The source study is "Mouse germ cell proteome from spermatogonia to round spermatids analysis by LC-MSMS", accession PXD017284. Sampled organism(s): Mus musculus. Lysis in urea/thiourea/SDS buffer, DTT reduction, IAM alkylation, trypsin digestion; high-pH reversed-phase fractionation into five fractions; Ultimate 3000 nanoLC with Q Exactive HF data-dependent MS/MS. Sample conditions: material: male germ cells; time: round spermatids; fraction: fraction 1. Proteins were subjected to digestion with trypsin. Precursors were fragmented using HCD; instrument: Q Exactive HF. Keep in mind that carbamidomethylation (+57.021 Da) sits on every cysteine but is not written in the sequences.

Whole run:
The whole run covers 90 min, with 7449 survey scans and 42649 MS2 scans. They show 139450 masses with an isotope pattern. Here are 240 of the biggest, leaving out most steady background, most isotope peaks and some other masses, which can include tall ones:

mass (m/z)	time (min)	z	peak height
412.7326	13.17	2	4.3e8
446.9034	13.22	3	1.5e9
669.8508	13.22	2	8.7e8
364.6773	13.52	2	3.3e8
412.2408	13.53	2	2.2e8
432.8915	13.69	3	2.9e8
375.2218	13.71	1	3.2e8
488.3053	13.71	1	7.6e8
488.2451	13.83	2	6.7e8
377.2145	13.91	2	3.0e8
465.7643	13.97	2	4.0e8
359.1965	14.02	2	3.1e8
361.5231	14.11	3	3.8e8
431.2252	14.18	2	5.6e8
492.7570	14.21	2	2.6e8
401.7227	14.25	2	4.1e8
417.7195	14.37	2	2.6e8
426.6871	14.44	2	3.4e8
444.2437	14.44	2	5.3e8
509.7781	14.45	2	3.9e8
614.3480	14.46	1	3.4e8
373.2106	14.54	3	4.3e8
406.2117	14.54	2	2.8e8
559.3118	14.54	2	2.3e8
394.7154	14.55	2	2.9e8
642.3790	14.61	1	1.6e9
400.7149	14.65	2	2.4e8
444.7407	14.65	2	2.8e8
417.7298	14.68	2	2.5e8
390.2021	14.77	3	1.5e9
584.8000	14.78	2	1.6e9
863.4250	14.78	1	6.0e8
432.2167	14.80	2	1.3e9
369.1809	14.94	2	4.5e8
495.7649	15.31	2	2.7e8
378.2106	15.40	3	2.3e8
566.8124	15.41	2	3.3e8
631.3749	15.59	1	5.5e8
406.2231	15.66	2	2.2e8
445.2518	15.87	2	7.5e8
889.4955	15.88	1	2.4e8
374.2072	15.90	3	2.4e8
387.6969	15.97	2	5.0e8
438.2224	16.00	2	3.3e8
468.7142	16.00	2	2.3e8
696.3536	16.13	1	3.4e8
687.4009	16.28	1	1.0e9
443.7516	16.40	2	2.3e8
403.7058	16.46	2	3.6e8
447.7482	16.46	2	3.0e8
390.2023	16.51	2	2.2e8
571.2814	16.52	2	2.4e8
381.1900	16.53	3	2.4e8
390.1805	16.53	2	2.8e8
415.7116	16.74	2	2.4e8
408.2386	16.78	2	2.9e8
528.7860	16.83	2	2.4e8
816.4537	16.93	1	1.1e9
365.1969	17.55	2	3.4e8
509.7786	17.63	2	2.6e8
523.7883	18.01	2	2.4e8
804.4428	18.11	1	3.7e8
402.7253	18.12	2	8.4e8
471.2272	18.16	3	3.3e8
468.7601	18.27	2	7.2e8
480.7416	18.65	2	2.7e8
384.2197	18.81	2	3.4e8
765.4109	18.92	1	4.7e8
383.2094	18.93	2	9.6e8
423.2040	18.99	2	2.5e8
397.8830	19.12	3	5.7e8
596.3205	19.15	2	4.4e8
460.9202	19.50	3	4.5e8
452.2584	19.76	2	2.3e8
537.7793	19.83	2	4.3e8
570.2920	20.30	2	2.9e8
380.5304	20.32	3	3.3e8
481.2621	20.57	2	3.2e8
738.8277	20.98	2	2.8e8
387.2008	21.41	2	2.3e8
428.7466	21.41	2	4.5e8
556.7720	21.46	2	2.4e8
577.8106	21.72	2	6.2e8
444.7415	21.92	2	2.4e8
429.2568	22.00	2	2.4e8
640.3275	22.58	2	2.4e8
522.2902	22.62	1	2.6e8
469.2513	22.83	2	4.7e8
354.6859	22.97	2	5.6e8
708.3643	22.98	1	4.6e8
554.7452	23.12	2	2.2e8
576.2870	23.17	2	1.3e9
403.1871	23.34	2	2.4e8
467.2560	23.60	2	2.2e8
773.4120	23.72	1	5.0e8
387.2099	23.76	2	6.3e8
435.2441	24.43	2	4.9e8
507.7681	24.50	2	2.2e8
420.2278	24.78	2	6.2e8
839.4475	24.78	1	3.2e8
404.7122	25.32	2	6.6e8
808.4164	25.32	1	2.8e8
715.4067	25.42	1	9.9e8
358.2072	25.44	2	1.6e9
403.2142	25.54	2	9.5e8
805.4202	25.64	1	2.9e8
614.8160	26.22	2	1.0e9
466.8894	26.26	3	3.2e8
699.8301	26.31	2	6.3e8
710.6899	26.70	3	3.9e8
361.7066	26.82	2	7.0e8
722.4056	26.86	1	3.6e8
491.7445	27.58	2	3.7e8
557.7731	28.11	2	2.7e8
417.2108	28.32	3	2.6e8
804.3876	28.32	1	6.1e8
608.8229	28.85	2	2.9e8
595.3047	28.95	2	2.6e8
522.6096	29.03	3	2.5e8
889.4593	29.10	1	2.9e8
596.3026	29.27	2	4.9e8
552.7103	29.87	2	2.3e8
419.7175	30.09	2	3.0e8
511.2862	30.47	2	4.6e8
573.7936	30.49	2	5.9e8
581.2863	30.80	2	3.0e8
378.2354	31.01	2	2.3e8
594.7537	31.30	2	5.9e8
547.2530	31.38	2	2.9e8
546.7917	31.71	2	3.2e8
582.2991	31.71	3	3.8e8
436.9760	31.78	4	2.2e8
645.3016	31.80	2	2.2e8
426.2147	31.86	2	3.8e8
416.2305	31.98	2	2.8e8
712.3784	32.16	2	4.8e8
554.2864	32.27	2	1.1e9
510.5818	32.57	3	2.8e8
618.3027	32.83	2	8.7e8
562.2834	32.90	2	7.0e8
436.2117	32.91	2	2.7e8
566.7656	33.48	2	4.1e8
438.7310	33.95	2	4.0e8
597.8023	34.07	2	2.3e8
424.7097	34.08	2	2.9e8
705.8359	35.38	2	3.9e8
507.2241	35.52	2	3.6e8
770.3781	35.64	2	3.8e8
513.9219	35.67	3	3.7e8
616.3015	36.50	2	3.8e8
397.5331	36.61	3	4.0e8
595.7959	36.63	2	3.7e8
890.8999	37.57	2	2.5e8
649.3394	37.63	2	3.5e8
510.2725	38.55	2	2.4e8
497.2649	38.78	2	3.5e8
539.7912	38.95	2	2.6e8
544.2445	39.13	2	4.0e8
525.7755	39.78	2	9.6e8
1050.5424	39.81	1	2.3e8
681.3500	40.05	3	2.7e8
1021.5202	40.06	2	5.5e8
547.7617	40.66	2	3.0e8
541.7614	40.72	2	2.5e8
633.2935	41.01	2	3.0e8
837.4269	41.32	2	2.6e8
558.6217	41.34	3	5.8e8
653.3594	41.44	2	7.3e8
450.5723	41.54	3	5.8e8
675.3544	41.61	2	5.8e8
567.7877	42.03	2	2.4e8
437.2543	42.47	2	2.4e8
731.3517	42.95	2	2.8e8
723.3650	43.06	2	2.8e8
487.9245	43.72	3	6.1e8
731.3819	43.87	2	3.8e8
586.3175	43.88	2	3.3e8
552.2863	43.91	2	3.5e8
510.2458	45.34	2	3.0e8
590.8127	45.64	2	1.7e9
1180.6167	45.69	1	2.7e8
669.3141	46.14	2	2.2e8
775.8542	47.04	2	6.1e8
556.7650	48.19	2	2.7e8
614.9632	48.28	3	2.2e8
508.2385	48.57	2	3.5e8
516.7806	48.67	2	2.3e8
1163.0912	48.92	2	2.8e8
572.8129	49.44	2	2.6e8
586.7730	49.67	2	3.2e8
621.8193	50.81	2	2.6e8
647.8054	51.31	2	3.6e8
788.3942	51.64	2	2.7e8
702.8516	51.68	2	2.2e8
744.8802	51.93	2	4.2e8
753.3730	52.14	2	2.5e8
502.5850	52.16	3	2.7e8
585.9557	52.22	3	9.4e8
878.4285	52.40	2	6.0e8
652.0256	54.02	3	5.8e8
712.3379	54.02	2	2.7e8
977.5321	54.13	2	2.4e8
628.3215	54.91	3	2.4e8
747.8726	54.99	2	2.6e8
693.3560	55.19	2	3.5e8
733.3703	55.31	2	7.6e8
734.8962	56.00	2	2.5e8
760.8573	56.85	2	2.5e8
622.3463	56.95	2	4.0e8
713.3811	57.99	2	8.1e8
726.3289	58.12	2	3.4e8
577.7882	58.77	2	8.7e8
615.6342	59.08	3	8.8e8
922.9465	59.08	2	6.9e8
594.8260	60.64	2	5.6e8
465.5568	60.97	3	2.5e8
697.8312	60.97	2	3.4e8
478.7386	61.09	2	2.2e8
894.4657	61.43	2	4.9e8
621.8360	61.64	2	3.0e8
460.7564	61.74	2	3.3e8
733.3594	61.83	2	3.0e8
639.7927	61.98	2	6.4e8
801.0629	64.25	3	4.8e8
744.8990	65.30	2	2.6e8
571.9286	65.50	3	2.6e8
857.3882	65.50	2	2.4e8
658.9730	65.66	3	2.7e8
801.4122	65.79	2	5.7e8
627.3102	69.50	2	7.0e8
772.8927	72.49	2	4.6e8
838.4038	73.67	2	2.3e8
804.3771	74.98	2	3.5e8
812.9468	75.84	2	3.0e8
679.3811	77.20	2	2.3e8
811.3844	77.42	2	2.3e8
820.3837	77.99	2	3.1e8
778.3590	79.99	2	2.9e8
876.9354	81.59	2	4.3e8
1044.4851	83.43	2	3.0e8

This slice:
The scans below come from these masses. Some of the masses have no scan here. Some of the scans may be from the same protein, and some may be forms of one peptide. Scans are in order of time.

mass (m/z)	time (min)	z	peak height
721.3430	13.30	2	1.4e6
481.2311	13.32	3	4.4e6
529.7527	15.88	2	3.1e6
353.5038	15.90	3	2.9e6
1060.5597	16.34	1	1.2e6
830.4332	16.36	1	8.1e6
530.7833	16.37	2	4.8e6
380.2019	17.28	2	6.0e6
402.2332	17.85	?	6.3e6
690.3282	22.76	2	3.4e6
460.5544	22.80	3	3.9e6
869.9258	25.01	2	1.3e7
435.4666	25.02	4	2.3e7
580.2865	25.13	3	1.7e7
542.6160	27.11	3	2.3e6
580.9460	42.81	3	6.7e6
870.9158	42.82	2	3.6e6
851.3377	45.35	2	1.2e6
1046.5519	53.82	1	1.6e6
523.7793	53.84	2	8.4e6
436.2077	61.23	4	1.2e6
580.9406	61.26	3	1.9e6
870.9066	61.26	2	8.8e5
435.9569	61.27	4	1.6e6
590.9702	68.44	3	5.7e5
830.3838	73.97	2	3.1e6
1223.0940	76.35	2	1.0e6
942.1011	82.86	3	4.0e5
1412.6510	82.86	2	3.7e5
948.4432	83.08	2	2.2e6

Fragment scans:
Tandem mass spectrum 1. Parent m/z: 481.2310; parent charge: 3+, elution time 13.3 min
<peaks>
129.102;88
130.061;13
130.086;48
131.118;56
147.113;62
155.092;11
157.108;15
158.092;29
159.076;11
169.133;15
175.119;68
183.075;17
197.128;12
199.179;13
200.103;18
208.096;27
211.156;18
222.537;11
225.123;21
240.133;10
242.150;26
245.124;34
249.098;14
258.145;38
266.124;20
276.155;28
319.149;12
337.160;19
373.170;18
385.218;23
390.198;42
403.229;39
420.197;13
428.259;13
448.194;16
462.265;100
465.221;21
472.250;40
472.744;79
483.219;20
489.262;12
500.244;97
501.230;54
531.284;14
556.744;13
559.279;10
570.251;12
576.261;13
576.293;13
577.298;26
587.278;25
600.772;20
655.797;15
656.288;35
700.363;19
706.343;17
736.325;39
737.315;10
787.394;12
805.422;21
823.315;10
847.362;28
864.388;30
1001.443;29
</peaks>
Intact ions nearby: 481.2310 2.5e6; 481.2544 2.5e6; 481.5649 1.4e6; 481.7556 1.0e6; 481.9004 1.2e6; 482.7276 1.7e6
Best hit: LQAQHQCSVNEK (secure, 99%)
Interpreted peaks: 129.10 y1-18; 130.09 y1-17; 147.11 y1; 225.12 b2-17; 242.15 b2; 258.15 y2-18; 276.16 y2; 337.16 AQH internal; 373.17 y3-17; 390.20 y3; 465.22 QAQH internal; 489.26 y4; 501.23 y8^2; 556.74 y9-17^2; 559.28 y5-17; 576.29 y5; 600.77 y10^2; 655.80 y11-18^2; 656.29 y11-17^2; 736.33 y6; 847.36 y7-17; 864.39 y7; 1001.44 y8

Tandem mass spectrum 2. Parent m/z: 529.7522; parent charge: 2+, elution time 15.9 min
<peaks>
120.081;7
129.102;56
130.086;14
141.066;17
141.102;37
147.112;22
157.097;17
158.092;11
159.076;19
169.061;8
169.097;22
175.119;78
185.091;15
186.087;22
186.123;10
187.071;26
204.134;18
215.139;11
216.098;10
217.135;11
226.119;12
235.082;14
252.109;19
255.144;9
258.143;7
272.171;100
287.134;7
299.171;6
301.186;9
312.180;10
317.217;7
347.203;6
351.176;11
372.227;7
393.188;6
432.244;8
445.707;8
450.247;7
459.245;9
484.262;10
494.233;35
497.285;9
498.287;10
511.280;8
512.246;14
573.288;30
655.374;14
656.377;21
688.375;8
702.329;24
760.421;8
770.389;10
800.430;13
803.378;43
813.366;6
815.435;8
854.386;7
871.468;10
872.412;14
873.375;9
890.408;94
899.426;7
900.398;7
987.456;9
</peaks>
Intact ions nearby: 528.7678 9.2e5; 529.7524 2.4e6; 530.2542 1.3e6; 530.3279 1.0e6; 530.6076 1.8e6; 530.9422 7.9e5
Best hit: APSTENFHR (secure, 99%)
Interpreted peaks: 120.08 imm F; 141.10 a2; 158.09 y1-17; 169.10 b2; 175.12 y1; 312.18 y2; 393.19 y6-18^2; 445.71 y7^2; 459.25 y3; 494.23 y8^2; 573.29 y4; 702.33 y5; 803.38 y6; 873.38 y7-17; 890.41 y7; 987.46 y8

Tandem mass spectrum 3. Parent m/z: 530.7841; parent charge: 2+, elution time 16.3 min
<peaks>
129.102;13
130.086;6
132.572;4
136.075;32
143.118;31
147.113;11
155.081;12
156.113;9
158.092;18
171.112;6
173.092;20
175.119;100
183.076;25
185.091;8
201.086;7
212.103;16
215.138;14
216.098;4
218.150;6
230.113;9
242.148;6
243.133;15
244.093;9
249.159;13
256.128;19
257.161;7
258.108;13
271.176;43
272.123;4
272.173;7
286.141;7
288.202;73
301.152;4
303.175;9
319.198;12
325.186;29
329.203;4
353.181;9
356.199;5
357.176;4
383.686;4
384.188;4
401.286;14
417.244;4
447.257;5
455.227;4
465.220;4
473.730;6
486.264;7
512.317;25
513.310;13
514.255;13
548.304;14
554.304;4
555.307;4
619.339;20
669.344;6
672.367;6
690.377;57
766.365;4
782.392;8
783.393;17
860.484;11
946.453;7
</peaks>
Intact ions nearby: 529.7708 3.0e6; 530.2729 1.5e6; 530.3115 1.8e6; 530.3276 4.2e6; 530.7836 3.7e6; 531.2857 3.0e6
Best hit: EAGIAATQTAK (secure, 99%)
Interpreted peaks: 129.10 y1-18; 130.09 y1-17; 147.11 y1; 173.09 a2; 183.08 b2-18; 201.09 b2; 218.15 y2; 230.11 a3; 242.15 AGI internal; 258.11 b3; 301.15 ATQ internal; 319.20 y3; 353.18 b4-18; 447.26 y4; 548.30 y5; 619.34 y6; 672.37 y7-18; 690.38 y7; 860.48 y9

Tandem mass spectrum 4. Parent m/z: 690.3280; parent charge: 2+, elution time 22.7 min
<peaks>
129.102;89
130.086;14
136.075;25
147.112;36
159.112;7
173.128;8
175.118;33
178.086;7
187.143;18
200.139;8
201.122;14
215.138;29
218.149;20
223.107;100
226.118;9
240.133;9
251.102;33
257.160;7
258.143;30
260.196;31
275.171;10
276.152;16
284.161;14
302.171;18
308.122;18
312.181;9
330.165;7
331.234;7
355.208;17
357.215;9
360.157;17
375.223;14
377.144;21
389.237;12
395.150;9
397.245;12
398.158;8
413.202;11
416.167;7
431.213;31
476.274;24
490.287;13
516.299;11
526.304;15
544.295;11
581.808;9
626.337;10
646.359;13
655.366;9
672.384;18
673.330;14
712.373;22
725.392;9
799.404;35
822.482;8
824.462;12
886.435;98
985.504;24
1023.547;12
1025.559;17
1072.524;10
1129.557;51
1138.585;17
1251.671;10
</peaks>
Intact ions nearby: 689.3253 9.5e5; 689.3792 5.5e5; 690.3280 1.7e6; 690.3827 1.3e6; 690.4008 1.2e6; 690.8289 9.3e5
Best hit: SYGSVSSGETLHR (secure, 99%)
Interpreted peaks: 136.08 imm Y; 175.12 y1; 223.11 a2; 251.10 b2; 308.12 b3; 312.18 y2; 377.14 b4-18; 395.15 b4; 526.30 y4; 712.37 y6; 799.40 y7; 886.44 y8; 985.50 y9; 1072.52 y10; 1129.56 y11
Likely interfering peptide: KLDAQVQELHAK (2+), giving 147.11 y1; 218.15 y2; 355.21 y3; 357.22 b3; 725.39 y6; 824.46 y7; 1025.56 b9; 1138.59 y10; 1251.67 y11

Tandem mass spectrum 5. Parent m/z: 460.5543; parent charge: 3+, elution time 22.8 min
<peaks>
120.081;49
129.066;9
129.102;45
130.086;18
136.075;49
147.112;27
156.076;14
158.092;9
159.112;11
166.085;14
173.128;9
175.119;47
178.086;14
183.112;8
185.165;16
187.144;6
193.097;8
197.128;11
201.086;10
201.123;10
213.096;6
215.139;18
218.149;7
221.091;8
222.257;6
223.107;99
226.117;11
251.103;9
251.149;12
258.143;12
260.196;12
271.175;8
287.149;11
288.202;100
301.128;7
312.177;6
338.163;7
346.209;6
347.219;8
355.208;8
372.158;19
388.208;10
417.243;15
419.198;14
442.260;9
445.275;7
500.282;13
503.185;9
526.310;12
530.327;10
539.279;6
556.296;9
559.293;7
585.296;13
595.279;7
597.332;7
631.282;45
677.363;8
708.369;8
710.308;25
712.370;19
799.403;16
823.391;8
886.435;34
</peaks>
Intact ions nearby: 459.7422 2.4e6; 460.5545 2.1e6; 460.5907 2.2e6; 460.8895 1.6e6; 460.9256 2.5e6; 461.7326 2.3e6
Same neutral mass as scan 4, at another charge and at about the same time. Recurring here: scan 4's b2, y1, y2, y4, y6, y7 and y8.
Best hit: SYGSVSSGETLHR (secure, 99%)
Interpreted peaks: 136.08 imm Y; 158.09 y1-17; 175.12 y1; 223.11 a2; 251.10 b2; 312.18 y2; 526.31 y4; 712.37 y6; 799.40 y7; 886.44 y8
Likely interfering peptide: EIM[+15.9949]IAAQK (2+), giving 147.11 y1; 346.21 y3; 417.24 y4; 530.33 y5; 677.36 y6

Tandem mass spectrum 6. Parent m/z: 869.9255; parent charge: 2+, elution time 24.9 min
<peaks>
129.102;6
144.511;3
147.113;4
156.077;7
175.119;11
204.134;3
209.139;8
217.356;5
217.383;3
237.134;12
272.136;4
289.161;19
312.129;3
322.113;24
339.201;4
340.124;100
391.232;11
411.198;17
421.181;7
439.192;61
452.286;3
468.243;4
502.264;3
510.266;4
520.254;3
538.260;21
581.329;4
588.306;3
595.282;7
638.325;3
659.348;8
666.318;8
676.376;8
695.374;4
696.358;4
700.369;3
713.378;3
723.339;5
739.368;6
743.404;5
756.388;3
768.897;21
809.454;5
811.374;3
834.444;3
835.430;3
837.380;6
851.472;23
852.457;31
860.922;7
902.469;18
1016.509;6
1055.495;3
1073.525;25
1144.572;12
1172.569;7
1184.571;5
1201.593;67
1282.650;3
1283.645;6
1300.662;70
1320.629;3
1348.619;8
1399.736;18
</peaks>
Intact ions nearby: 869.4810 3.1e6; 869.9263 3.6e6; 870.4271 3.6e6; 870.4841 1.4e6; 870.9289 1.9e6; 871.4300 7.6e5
Best hit: SDHVVGAGNPEREPFK (secure, 99%)
Interpreted peaks: 129.10 y1-18; 147.11 y1; 209.14 HV-28 internal; 237.13 HV internal; 312.13 a3; 322.11 b3-18; 340.12 b3; 391.23 y3; 411.20 a4; 421.18 b4-18; 439.19 b4; 502.26 y4-18; 510.27 a5; 520.25 b5-18; 538.26 b5; 595.28 b6; 638.33 a7; 659.35 y5-17; 666.32 b7; 676.38 y5; 700.37 y13^2; 723.34 b8; 768.90 y14^2; 837.38 b9; 860.92 p-18^2; 902.47 y7; 1016.51 y8; 1073.53 y9; 1144.57 y10; 1184.57 y11-17; 1201.59 y11; 1282.65 y12-18; 1283.65 y12-17; 1300.66 y12; 1320.63 a13; 1348.62 b13; 1399.74 y13

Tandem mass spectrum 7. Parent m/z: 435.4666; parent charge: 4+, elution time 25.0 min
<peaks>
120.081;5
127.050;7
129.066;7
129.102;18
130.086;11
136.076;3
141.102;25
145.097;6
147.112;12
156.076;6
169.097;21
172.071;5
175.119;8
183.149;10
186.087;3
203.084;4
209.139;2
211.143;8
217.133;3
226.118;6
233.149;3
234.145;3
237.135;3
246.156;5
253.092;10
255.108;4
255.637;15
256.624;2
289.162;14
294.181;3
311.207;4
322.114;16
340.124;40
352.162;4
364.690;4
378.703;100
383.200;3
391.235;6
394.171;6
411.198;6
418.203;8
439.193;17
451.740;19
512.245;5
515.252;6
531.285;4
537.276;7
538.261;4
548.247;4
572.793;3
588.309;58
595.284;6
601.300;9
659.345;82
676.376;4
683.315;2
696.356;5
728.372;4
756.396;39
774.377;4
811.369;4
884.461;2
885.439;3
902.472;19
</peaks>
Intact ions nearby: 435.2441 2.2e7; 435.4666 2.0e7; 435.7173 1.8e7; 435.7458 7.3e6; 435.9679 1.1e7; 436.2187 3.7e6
The same neutral mass as scan 6, at another charge and at about the same time. Recurring here: that scan's b3, b4, b5, b6, y1, y3, y5 and y7.
Best hit: SDHVVGAGNPEREPFK (secure, 99%)
Interpreted peaks: 120.08 imm F; 129.10 y1-18; 130.09 y1-17; 147.11 y1; 186.09 GAG internal; 294.18 y2; 322.11 b3-18; 340.12 b3; 352.16 DHV internal; 383.20 PER internal; 391.24 y3; 411.20 a4; 439.19 b4; 451.74 y7^2; 512.25 PERE internal; 537.28 y9^2; 538.26 b5; 572.79 y10^2; 595.28 b6; 601.30 y11^2; 659.35 y5-17; 676.38 y5; 884.46 y7-18; 885.44 y7-17; 902.47 y7
Likely interfering peptide: IPAGLENR (2+), giving 175.12 y1; 211.14 b2; 289.16 y2; 418.20 y3; 531.29 y4; 588.31 y5; 756.40 y7

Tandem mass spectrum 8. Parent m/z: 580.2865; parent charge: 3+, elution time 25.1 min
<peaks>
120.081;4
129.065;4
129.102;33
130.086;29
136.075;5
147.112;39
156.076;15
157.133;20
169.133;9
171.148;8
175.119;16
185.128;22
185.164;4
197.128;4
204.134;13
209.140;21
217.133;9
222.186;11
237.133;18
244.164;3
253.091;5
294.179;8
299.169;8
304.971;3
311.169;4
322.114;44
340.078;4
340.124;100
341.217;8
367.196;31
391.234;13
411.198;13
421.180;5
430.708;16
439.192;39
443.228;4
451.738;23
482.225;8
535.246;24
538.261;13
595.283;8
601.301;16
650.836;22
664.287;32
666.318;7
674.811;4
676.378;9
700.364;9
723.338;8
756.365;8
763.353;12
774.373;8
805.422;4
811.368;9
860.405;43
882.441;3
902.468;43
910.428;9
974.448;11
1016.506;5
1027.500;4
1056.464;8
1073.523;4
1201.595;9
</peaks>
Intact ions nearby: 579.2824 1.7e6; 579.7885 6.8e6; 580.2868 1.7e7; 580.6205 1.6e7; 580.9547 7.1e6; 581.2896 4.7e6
Same neutral mass as scan 7, at another charge and at about the same time. Recurring here: that scan's b6, y1, y2, y3, y5, y7, y7^2 and y11^2.
Best hit: SDHVVGAGNPEREPFK (secure, 99%)
Interpreted peaks: 120.08 imm F; 129.07 GA internal; 129.10 y1-18; 130.09 y1-17; 147.11 y1; 209.14 HV-28 internal; 237.13 HV internal; 253.09 DH internal; 294.18 y2; 322.11 b3-18; 340.12 b3; 391.23 y3; 411.20 a4; 421.18 b4-18; 439.19 b4; 443.23 y7-17^2; 451.74 y7^2; 538.26 b5; 595.28 b6; 601.30 y11^2; 650.84 y12^2; 666.32 b7; 674.81 b13^2; 676.38 y5; 700.36 y13^2; 723.34 b8; 756.37 PEREPF internal; 805.42 y6; 902.47 y7; 1016.51 y8; 1073.52 y9; 1201.60 y11

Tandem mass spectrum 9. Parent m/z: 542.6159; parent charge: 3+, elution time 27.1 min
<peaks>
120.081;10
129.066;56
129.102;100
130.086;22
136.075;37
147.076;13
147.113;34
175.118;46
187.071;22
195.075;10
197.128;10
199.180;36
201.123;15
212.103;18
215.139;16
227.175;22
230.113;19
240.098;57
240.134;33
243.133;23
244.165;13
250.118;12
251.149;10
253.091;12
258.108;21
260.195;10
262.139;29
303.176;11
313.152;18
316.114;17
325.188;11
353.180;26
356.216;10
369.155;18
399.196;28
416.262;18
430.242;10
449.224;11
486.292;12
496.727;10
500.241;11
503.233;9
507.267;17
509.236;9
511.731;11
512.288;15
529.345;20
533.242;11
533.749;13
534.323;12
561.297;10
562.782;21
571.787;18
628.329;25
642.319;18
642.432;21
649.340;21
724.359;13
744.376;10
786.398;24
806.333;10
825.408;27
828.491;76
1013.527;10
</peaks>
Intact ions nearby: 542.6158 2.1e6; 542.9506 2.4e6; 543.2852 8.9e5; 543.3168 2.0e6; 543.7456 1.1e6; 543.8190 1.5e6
Best hit: EQLLEVQHHLHDK (secure, 99%)
Interpreted peaks: 129.10 y1-18; 130.09 y1-17; 147.11 y1; 230.11 a2; 240.10 b2-18; 258.11 b2; 262.14 y2; 353.18 b3-18; 356.22 LLE internal; 399.20 y3; 449.22 y7-17^2; 503.23 HLHD internal; 507.27 y8^2; 562.78 y9-18^2; 571.79 y9^2; 628.33 y10^2; 649.34 y5; 786.40 y6; 1013.53 y8

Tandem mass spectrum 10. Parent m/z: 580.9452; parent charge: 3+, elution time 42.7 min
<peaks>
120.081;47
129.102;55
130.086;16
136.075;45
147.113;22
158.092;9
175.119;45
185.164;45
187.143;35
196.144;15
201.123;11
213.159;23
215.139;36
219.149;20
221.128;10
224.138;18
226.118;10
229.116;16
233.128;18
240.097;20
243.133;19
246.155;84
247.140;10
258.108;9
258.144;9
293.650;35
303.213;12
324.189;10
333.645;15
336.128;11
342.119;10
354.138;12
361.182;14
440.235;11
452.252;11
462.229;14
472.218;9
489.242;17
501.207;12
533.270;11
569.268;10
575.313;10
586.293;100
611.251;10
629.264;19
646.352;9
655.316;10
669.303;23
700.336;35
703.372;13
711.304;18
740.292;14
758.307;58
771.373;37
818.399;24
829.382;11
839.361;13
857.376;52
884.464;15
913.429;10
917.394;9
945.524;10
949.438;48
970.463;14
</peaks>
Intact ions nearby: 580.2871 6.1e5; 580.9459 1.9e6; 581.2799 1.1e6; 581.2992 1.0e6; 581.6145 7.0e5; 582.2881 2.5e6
Best hit: ESHFQEVLANPQDAR (secure, 99%)
Interpreted peaks: 120.08 imm F; 158.09 y1-17; 175.12 y1; 185.16 VL-28 internal; 201.12 EV-28 internal; 213.16 VL internal; 226.12 PQ internal; 229.12 EV internal; 240.10 QE-18 internal; 246.16 y2; 258.11 QE internal; 293.65 y5^2; 336.13 b3-18; 354.14 b3; 361.18 y3; 472.22 y4-17; 489.24 y4; 501.21 b4; 569.27 y5-17; 586.29 y5; 611.25 b5-18; 629.26 b5; 700.34 y6; 740.29 b6-18; 758.31 b6; 771.37 y7; 829.38 a7; 839.36 b7-18; 857.38 b7; 884.46 y8; 970.46 b8

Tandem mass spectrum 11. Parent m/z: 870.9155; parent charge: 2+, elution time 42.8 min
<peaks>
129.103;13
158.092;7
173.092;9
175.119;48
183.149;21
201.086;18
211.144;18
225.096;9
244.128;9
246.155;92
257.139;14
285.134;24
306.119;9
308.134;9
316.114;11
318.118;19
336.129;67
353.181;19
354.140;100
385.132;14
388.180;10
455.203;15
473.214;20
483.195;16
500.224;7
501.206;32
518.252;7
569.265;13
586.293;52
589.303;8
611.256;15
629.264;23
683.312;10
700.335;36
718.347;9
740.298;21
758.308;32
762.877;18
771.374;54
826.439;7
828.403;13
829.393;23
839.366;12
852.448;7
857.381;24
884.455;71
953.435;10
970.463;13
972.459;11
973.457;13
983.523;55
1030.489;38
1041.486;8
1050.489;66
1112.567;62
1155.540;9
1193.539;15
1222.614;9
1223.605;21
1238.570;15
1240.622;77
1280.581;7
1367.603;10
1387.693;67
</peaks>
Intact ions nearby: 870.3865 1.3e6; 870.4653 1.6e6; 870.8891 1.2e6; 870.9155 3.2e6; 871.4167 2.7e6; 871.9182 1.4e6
The same neutral mass as scan 10, at another charge and at about the same time. Shared peaks include scan 10's b7, b8, y1, y2, y5, y6, y7 and y8.
Best hit: ESHFQEVLANPQDAR (secure, 99%)
Interpreted peaks: 158.09 y1-17; 175.12 y1; 225.10 SH internal; 246.16 y2; 257.14 HF-28 internal; 285.13 HF internal; 336.13 b3-18; 354.14 b3; 473.21 a4; 483.20 b4-18; 500.22 SHFQ internal; 501.21 b4; 569.27 y5-17; 586.29 y5; 611.26 b5-18; 629.26 b5; 683.31 y6-17; 700.34 y6; 740.30 b6-18; 758.31 b6; 762.88 y13^2; 771.37 y7; 839.37 b7-18; 857.38 b7; 884.46 y8; 953.44 b8-17; 970.46 b8; 983.52 y9; 1112.57 y10; 1155.54 b10; 1222.61 y11-18; 1223.61 y11-17; 1240.62 y11; 1387.69 y12

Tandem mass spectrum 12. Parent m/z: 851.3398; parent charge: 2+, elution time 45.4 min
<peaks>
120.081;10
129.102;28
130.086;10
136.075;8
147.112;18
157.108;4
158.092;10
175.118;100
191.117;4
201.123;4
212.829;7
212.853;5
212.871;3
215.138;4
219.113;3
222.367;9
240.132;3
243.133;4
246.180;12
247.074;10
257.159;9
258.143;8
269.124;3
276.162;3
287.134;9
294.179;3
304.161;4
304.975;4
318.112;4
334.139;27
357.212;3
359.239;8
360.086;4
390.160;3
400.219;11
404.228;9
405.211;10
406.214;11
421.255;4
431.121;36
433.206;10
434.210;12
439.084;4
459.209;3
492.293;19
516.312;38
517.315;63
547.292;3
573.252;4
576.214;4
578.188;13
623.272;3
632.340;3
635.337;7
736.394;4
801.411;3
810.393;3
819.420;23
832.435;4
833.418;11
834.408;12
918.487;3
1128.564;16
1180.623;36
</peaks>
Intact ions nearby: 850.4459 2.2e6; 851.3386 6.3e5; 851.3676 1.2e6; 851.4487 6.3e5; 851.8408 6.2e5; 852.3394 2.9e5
Best hit: none found

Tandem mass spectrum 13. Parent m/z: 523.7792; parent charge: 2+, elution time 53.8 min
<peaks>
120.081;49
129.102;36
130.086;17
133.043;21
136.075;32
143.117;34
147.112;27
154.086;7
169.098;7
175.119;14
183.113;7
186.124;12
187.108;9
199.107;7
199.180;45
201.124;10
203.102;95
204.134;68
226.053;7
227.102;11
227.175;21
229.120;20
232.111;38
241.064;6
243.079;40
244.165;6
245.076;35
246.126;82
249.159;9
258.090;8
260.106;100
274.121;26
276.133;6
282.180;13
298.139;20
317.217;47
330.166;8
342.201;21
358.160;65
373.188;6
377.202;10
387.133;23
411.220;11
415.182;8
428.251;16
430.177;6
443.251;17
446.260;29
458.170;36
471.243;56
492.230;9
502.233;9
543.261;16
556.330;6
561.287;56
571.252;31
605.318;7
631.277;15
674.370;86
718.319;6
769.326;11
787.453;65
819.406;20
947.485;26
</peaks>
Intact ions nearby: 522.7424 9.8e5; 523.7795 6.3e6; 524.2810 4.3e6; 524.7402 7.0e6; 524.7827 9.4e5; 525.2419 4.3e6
Best hit: VCIIDEIGK (secure, 99%)
Interpreted peaks: 129.10 y1-18; 130.09 y1-17; 133.04 imm C(cam); 147.11 y1; 186.12 y2-18; 187.11 y2-17; 204.13 y2; 232.11 a2; 260.11 b2; 317.22 y3; 342.20 IID internal; 358.16 IDE internal; 373.19 b3; 415.18 DEIG internal; 428.25 y4-18; 446.26 y4; 471.24 IIDE internal; 502.23 CIID internal; 561.29 y5; 674.37 y6; 787.45 y7; 947.49 y8

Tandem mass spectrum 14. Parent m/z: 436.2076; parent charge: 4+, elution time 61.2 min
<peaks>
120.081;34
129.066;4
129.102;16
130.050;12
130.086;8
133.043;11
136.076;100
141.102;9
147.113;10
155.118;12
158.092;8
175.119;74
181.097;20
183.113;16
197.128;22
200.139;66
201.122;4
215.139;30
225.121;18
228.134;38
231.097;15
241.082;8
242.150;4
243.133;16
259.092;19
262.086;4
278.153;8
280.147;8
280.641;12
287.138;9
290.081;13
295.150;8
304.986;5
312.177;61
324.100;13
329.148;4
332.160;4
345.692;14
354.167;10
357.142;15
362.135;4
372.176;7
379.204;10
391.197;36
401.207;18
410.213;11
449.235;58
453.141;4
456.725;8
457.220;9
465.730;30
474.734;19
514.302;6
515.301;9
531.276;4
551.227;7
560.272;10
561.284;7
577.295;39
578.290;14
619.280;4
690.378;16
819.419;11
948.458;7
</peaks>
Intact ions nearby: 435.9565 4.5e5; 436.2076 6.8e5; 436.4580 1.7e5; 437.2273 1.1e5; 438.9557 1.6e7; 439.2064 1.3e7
Best hit: NLYCELEELQHHR with an M+1 precursor (secure, 99%)
Interpreted peaks: 133.04 imm C(cam); 136.08 imm Y; 158.09 y1-17; 175.12 y1; 200.14 a2; 215.14 EL-28 internal; 225.12 y3^2; 228.13 b2; 231.10 EE-28 internal; 241.08 EE-18 internal; 242.15 LQ internal; 243.13 EL internal; 259.09 EE internal; 262.09 CE-28 internal; 280.64 y4-17^2; 290.08 CE internal; 295.15 y2-17; 312.18 y2; 324.10 YC internal; 345.69 y5^2; 354.17 ELE-18 internal; 372.18 ELE internal; 391.20 b3; 401.21 y6-18^2; 410.21 y6^2; 449.24 y3; 453.14 YCE internal; 465.73 y7-18^2; 474.73 y7^2; 531.28 y8^2; 551.23 b4; 560.27 y4-17; 577.30 y4; 690.38 y5; 819.42 y6; 948.46 y7

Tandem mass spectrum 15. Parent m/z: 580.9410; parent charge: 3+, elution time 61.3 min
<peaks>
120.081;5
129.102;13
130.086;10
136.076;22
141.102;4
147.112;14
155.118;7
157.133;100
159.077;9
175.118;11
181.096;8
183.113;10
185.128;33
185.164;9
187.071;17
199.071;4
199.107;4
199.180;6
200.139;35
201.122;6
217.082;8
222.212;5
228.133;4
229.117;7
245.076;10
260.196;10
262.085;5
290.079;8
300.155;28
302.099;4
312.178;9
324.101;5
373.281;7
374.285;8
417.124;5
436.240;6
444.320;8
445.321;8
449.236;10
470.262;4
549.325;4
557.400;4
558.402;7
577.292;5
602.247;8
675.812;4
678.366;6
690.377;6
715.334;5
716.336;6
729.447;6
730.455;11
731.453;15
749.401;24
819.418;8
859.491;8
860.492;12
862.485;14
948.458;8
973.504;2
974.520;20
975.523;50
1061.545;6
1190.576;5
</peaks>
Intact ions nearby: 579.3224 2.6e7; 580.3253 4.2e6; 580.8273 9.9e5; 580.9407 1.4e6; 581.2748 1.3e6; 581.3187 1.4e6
Best hit: NLYCELEELQHHR (secure, 99%)
Interpreted peaks: 136.08 imm Y; 175.12 y1; 200.14 a2; 228.13 b2; 312.18 y2; 449.24 y3; 577.29 y4; 675.81 y10^2; 690.38 y5; 819.42 y6; 948.46 y7; 1061.55 y8; 1190.58 y9
Likely interfering peptide: DALLAELSTTK (2+), giving 147.11 y1; 187.07 b2; 300.16 b3; 436.24 y4; 549.33 y5; 678.37 y6; 749.40 y7; 862.49 y8

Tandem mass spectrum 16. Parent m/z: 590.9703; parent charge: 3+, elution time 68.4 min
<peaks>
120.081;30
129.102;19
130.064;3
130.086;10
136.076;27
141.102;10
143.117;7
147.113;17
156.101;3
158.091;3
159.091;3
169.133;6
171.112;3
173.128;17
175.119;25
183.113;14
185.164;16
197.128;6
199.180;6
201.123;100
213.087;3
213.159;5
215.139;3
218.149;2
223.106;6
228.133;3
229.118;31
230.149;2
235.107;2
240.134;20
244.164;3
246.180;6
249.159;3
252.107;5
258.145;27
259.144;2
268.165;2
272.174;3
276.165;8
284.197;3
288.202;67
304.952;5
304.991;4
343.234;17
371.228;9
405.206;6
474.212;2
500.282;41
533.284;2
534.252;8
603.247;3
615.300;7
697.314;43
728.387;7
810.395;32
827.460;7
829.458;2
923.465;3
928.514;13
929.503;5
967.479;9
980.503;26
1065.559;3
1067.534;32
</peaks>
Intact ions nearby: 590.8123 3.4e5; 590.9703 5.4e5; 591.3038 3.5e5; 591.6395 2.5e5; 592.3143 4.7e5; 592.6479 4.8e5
Best hit: DLLSYNHTVLDPDLR (secure, 99%)
Interpreted peaks: 136.08 imm Y; 158.09 y1-17; 175.12 y1; 185.16 VL-28 internal; 201.12 a2; 213.09 DP internal; 213.16 VL internal; 229.12 b2; 252.11 NH internal; 288.20 y2; 500.28 y4; 533.28 y9^2; 615.30 y5; 728.39 y6; 827.46 y7; 928.51 y8; 1065.56 y9

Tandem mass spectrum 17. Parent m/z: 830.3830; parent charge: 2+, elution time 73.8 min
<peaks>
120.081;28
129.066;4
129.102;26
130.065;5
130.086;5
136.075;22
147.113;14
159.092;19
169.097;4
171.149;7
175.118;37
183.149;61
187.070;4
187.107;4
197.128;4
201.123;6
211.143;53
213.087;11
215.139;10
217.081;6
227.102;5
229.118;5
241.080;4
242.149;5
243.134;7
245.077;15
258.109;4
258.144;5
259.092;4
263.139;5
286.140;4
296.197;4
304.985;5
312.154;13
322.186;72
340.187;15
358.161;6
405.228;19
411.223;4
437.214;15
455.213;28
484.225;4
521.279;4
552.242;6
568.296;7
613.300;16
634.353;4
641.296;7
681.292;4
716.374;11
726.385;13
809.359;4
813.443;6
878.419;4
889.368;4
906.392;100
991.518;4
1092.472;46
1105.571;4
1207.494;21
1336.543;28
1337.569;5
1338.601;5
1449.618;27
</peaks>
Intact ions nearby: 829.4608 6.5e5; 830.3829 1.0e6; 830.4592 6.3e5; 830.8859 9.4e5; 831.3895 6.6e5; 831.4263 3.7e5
Best hit: LPLEDWPQEDDFR (secure, 99%)
Interpreted peaks: 120.08 imm F; 159.09 imm W; 175.12 y1; 183.15 a2; 211.14 b2; 215.14 LE-28 internal; 217.08 ED-28 internal; 243.13 LE internal; 245.08 ED internal; 258.11 QE internal; 322.19 y2; 340.19 PLE internal; 358.16 LED internal; 437.21 y3; 455.21 PLED internal; 552.24 y4; 568.30 b5; 641.30 PLEDW internal; 889.37 y7-17; 906.39 y7; 1092.47 y8; 1207.49 y9; 1336.54 y10; 1449.62 y11

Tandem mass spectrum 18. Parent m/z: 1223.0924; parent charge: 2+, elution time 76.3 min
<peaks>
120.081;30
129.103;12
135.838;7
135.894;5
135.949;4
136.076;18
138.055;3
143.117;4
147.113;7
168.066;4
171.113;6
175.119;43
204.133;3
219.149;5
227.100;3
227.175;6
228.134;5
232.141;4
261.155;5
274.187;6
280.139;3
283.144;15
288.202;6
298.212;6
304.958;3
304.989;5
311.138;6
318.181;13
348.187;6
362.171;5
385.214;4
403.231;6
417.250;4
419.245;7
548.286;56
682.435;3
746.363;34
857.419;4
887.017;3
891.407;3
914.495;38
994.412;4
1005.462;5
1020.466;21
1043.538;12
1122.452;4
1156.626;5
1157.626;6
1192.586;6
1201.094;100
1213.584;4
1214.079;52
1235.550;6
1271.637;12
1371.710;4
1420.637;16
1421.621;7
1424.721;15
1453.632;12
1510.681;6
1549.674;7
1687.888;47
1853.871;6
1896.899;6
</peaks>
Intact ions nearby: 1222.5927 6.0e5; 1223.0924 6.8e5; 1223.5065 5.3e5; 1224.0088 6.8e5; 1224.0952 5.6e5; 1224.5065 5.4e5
Best hit: LLAVQEQLEGQLQCCQEELR with an M+1 precursor (probable, 90%)
Interpreted peaks: 175.12 y1; 227.18 b2; 288.20 y2; 298.21 b3; 417.25 y3; 994.41 y7; 1213.58 p-18^2; 1214.08 p-17^2; 1235.55 y9; 1420.64 y11; 1549.67 y12

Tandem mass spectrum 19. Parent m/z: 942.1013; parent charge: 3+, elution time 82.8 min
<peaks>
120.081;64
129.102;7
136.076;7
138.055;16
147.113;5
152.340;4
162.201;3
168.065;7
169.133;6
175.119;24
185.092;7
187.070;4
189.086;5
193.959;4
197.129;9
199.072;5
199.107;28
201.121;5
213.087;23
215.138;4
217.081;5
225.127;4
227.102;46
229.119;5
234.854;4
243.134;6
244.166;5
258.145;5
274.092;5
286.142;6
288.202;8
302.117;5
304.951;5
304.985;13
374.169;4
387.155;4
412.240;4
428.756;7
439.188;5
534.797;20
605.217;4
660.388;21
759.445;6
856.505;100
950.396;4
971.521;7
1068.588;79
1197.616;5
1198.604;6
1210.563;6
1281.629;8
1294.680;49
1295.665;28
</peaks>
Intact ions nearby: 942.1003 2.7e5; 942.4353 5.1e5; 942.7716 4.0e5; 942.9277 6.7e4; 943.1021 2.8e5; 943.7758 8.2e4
Best hit: STMSSESQTSELDFPEPDPVMQLLR (probable, 90%)
Interpreted peaks: 120.08 imm F; 169.13 PV-28 internal; 175.12 y1; 185.09 PD-28 internal; 189.09 b2; 197.13 PV internal; 199.07 SE-18 internal; 199.11 PE-28 internal; 201.12 LD-28 internal; 213.09 PD internal; 215.14 EL-28 internal; 217.08 SE internal; 227.10 PE internal; 229.12 LD internal; 243.13 EL internal; 288.20 y2; 302.12 b3-18; 374.17 FPE internal; 428.76 y7^2; 534.80 y9^2; 605.22 b6-18; 660.39 y5; 759.45 y6; 856.51 y7; 971.52 y8; 1068.59 y9; 1197.62 y10; 1294.68 y11

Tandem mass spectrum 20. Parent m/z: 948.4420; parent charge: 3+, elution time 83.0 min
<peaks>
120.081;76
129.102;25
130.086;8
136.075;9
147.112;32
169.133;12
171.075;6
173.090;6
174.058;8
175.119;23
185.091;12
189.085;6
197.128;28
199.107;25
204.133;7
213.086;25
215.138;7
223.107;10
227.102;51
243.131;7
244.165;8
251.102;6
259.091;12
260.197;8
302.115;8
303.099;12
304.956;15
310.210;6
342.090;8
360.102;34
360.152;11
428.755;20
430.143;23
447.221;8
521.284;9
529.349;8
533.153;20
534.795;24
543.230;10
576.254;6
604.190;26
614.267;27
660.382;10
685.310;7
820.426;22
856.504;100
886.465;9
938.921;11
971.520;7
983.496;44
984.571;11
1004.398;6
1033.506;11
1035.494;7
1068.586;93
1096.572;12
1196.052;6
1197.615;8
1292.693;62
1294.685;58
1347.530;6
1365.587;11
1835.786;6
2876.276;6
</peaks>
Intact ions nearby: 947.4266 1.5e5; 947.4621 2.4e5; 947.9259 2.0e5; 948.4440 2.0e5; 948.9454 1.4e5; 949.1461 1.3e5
Best hit: STM[+15.9949]SSESQTSELDFPEPDPVMQLLR with an M+3 precursor (probable, 90%)
Interpreted peaks: 120.08 imm F; 171.08 b2-18; 175.12 y1; 189.09 b2; 360.15 DFP internal; 428.76 y7^2; 529.35 y4; 534.80 y9^2; 660.38 y5; 856.50 y7; 971.52 y8; 1068.59 y9; 1197.62 y10; 1294.69 y11

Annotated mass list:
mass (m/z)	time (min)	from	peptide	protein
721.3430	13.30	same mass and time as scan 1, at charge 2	LQAQHQCSVNEK	Ccdc136
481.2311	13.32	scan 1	LQAQHQCSVNEK	Ccdc136
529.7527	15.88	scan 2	APSTENFHR	Ccdc136
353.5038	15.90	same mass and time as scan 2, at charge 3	APSTENFHR	Ccdc136
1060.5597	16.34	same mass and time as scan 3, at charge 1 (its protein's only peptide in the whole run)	EAGIAATQTAK	Chlsn (rests on one peptide)
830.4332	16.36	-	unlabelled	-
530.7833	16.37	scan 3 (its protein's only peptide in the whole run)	EAGIAATQTAK	Chlsn (rests on one peptide)
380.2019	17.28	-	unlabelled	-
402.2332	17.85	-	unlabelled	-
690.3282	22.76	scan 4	SYGSVSSGETLHR	Ccdc136
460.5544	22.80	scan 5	SYGSVSSGETLHR	Ccdc136
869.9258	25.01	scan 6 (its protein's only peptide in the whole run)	SDHVVGAGNPEREPFK	Dmrtb1 (rests on one peptide)
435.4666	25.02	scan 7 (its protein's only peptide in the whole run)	SDHVVGAGNPEREPFK	Dmrtb1 (rests on one peptide)
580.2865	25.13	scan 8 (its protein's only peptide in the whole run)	SDHVVGAGNPEREPFK	Dmrtb1 (rests on one peptide)
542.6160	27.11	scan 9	EQLLEVQHHLHDK	Ccdc136
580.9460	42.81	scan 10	ESHFQEVLANPQDAR	Ccdc136
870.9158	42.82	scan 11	ESHFQEVLANPQDAR	Ccdc136
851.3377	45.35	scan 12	unlabelled	-
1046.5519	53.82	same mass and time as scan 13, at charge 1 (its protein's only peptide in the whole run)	VCIIDEIGK	Ntpcr (rests on one peptide)
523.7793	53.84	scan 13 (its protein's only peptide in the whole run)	VCIIDEIGK	Ntpcr (rests on one peptide)
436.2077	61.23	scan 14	NLYCELEELQHHR with an M+1 precursor	Ccdc136
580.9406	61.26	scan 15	NLYCELEELQHHR	Ccdc136
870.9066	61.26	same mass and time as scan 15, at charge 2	NLYCELEELQHHR	Ccdc136
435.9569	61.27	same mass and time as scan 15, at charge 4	NLYCELEELQHHR	Ccdc136
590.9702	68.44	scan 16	DLLSYNHTVLDPDLR	Sdad1
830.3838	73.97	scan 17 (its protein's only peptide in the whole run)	LPLEDWPQEDDFR	Rbm12b2 (rests on one peptide)
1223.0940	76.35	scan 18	LLAVQEQLEGQLQCCQEELR with an M+1 precursor	Ccdc136
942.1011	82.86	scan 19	STMSSESQTSELDFPEPDPVMQLLR	Ccdc136
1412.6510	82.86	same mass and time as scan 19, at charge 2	STMSSESQTSELDFPEPDPVMQLLR	Ccdc136
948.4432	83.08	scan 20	STM[+15.9949]SSESQTSELDFPEPDPVMQLLR with an M+3 precursor	Ccdc136

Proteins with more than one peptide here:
- Scans 1, 2, 4, 5, 9, 10, 11, 14, 15, 18, 19 and 20: 8 peptides of Coiled-coil domain-containing protein 136 (Ccdc136, Q3TVA9). These scans cover residues 274-298, 317-329, 423-447, 649-663, 748-756, 812-824 and 941-960 of its 1136 residues.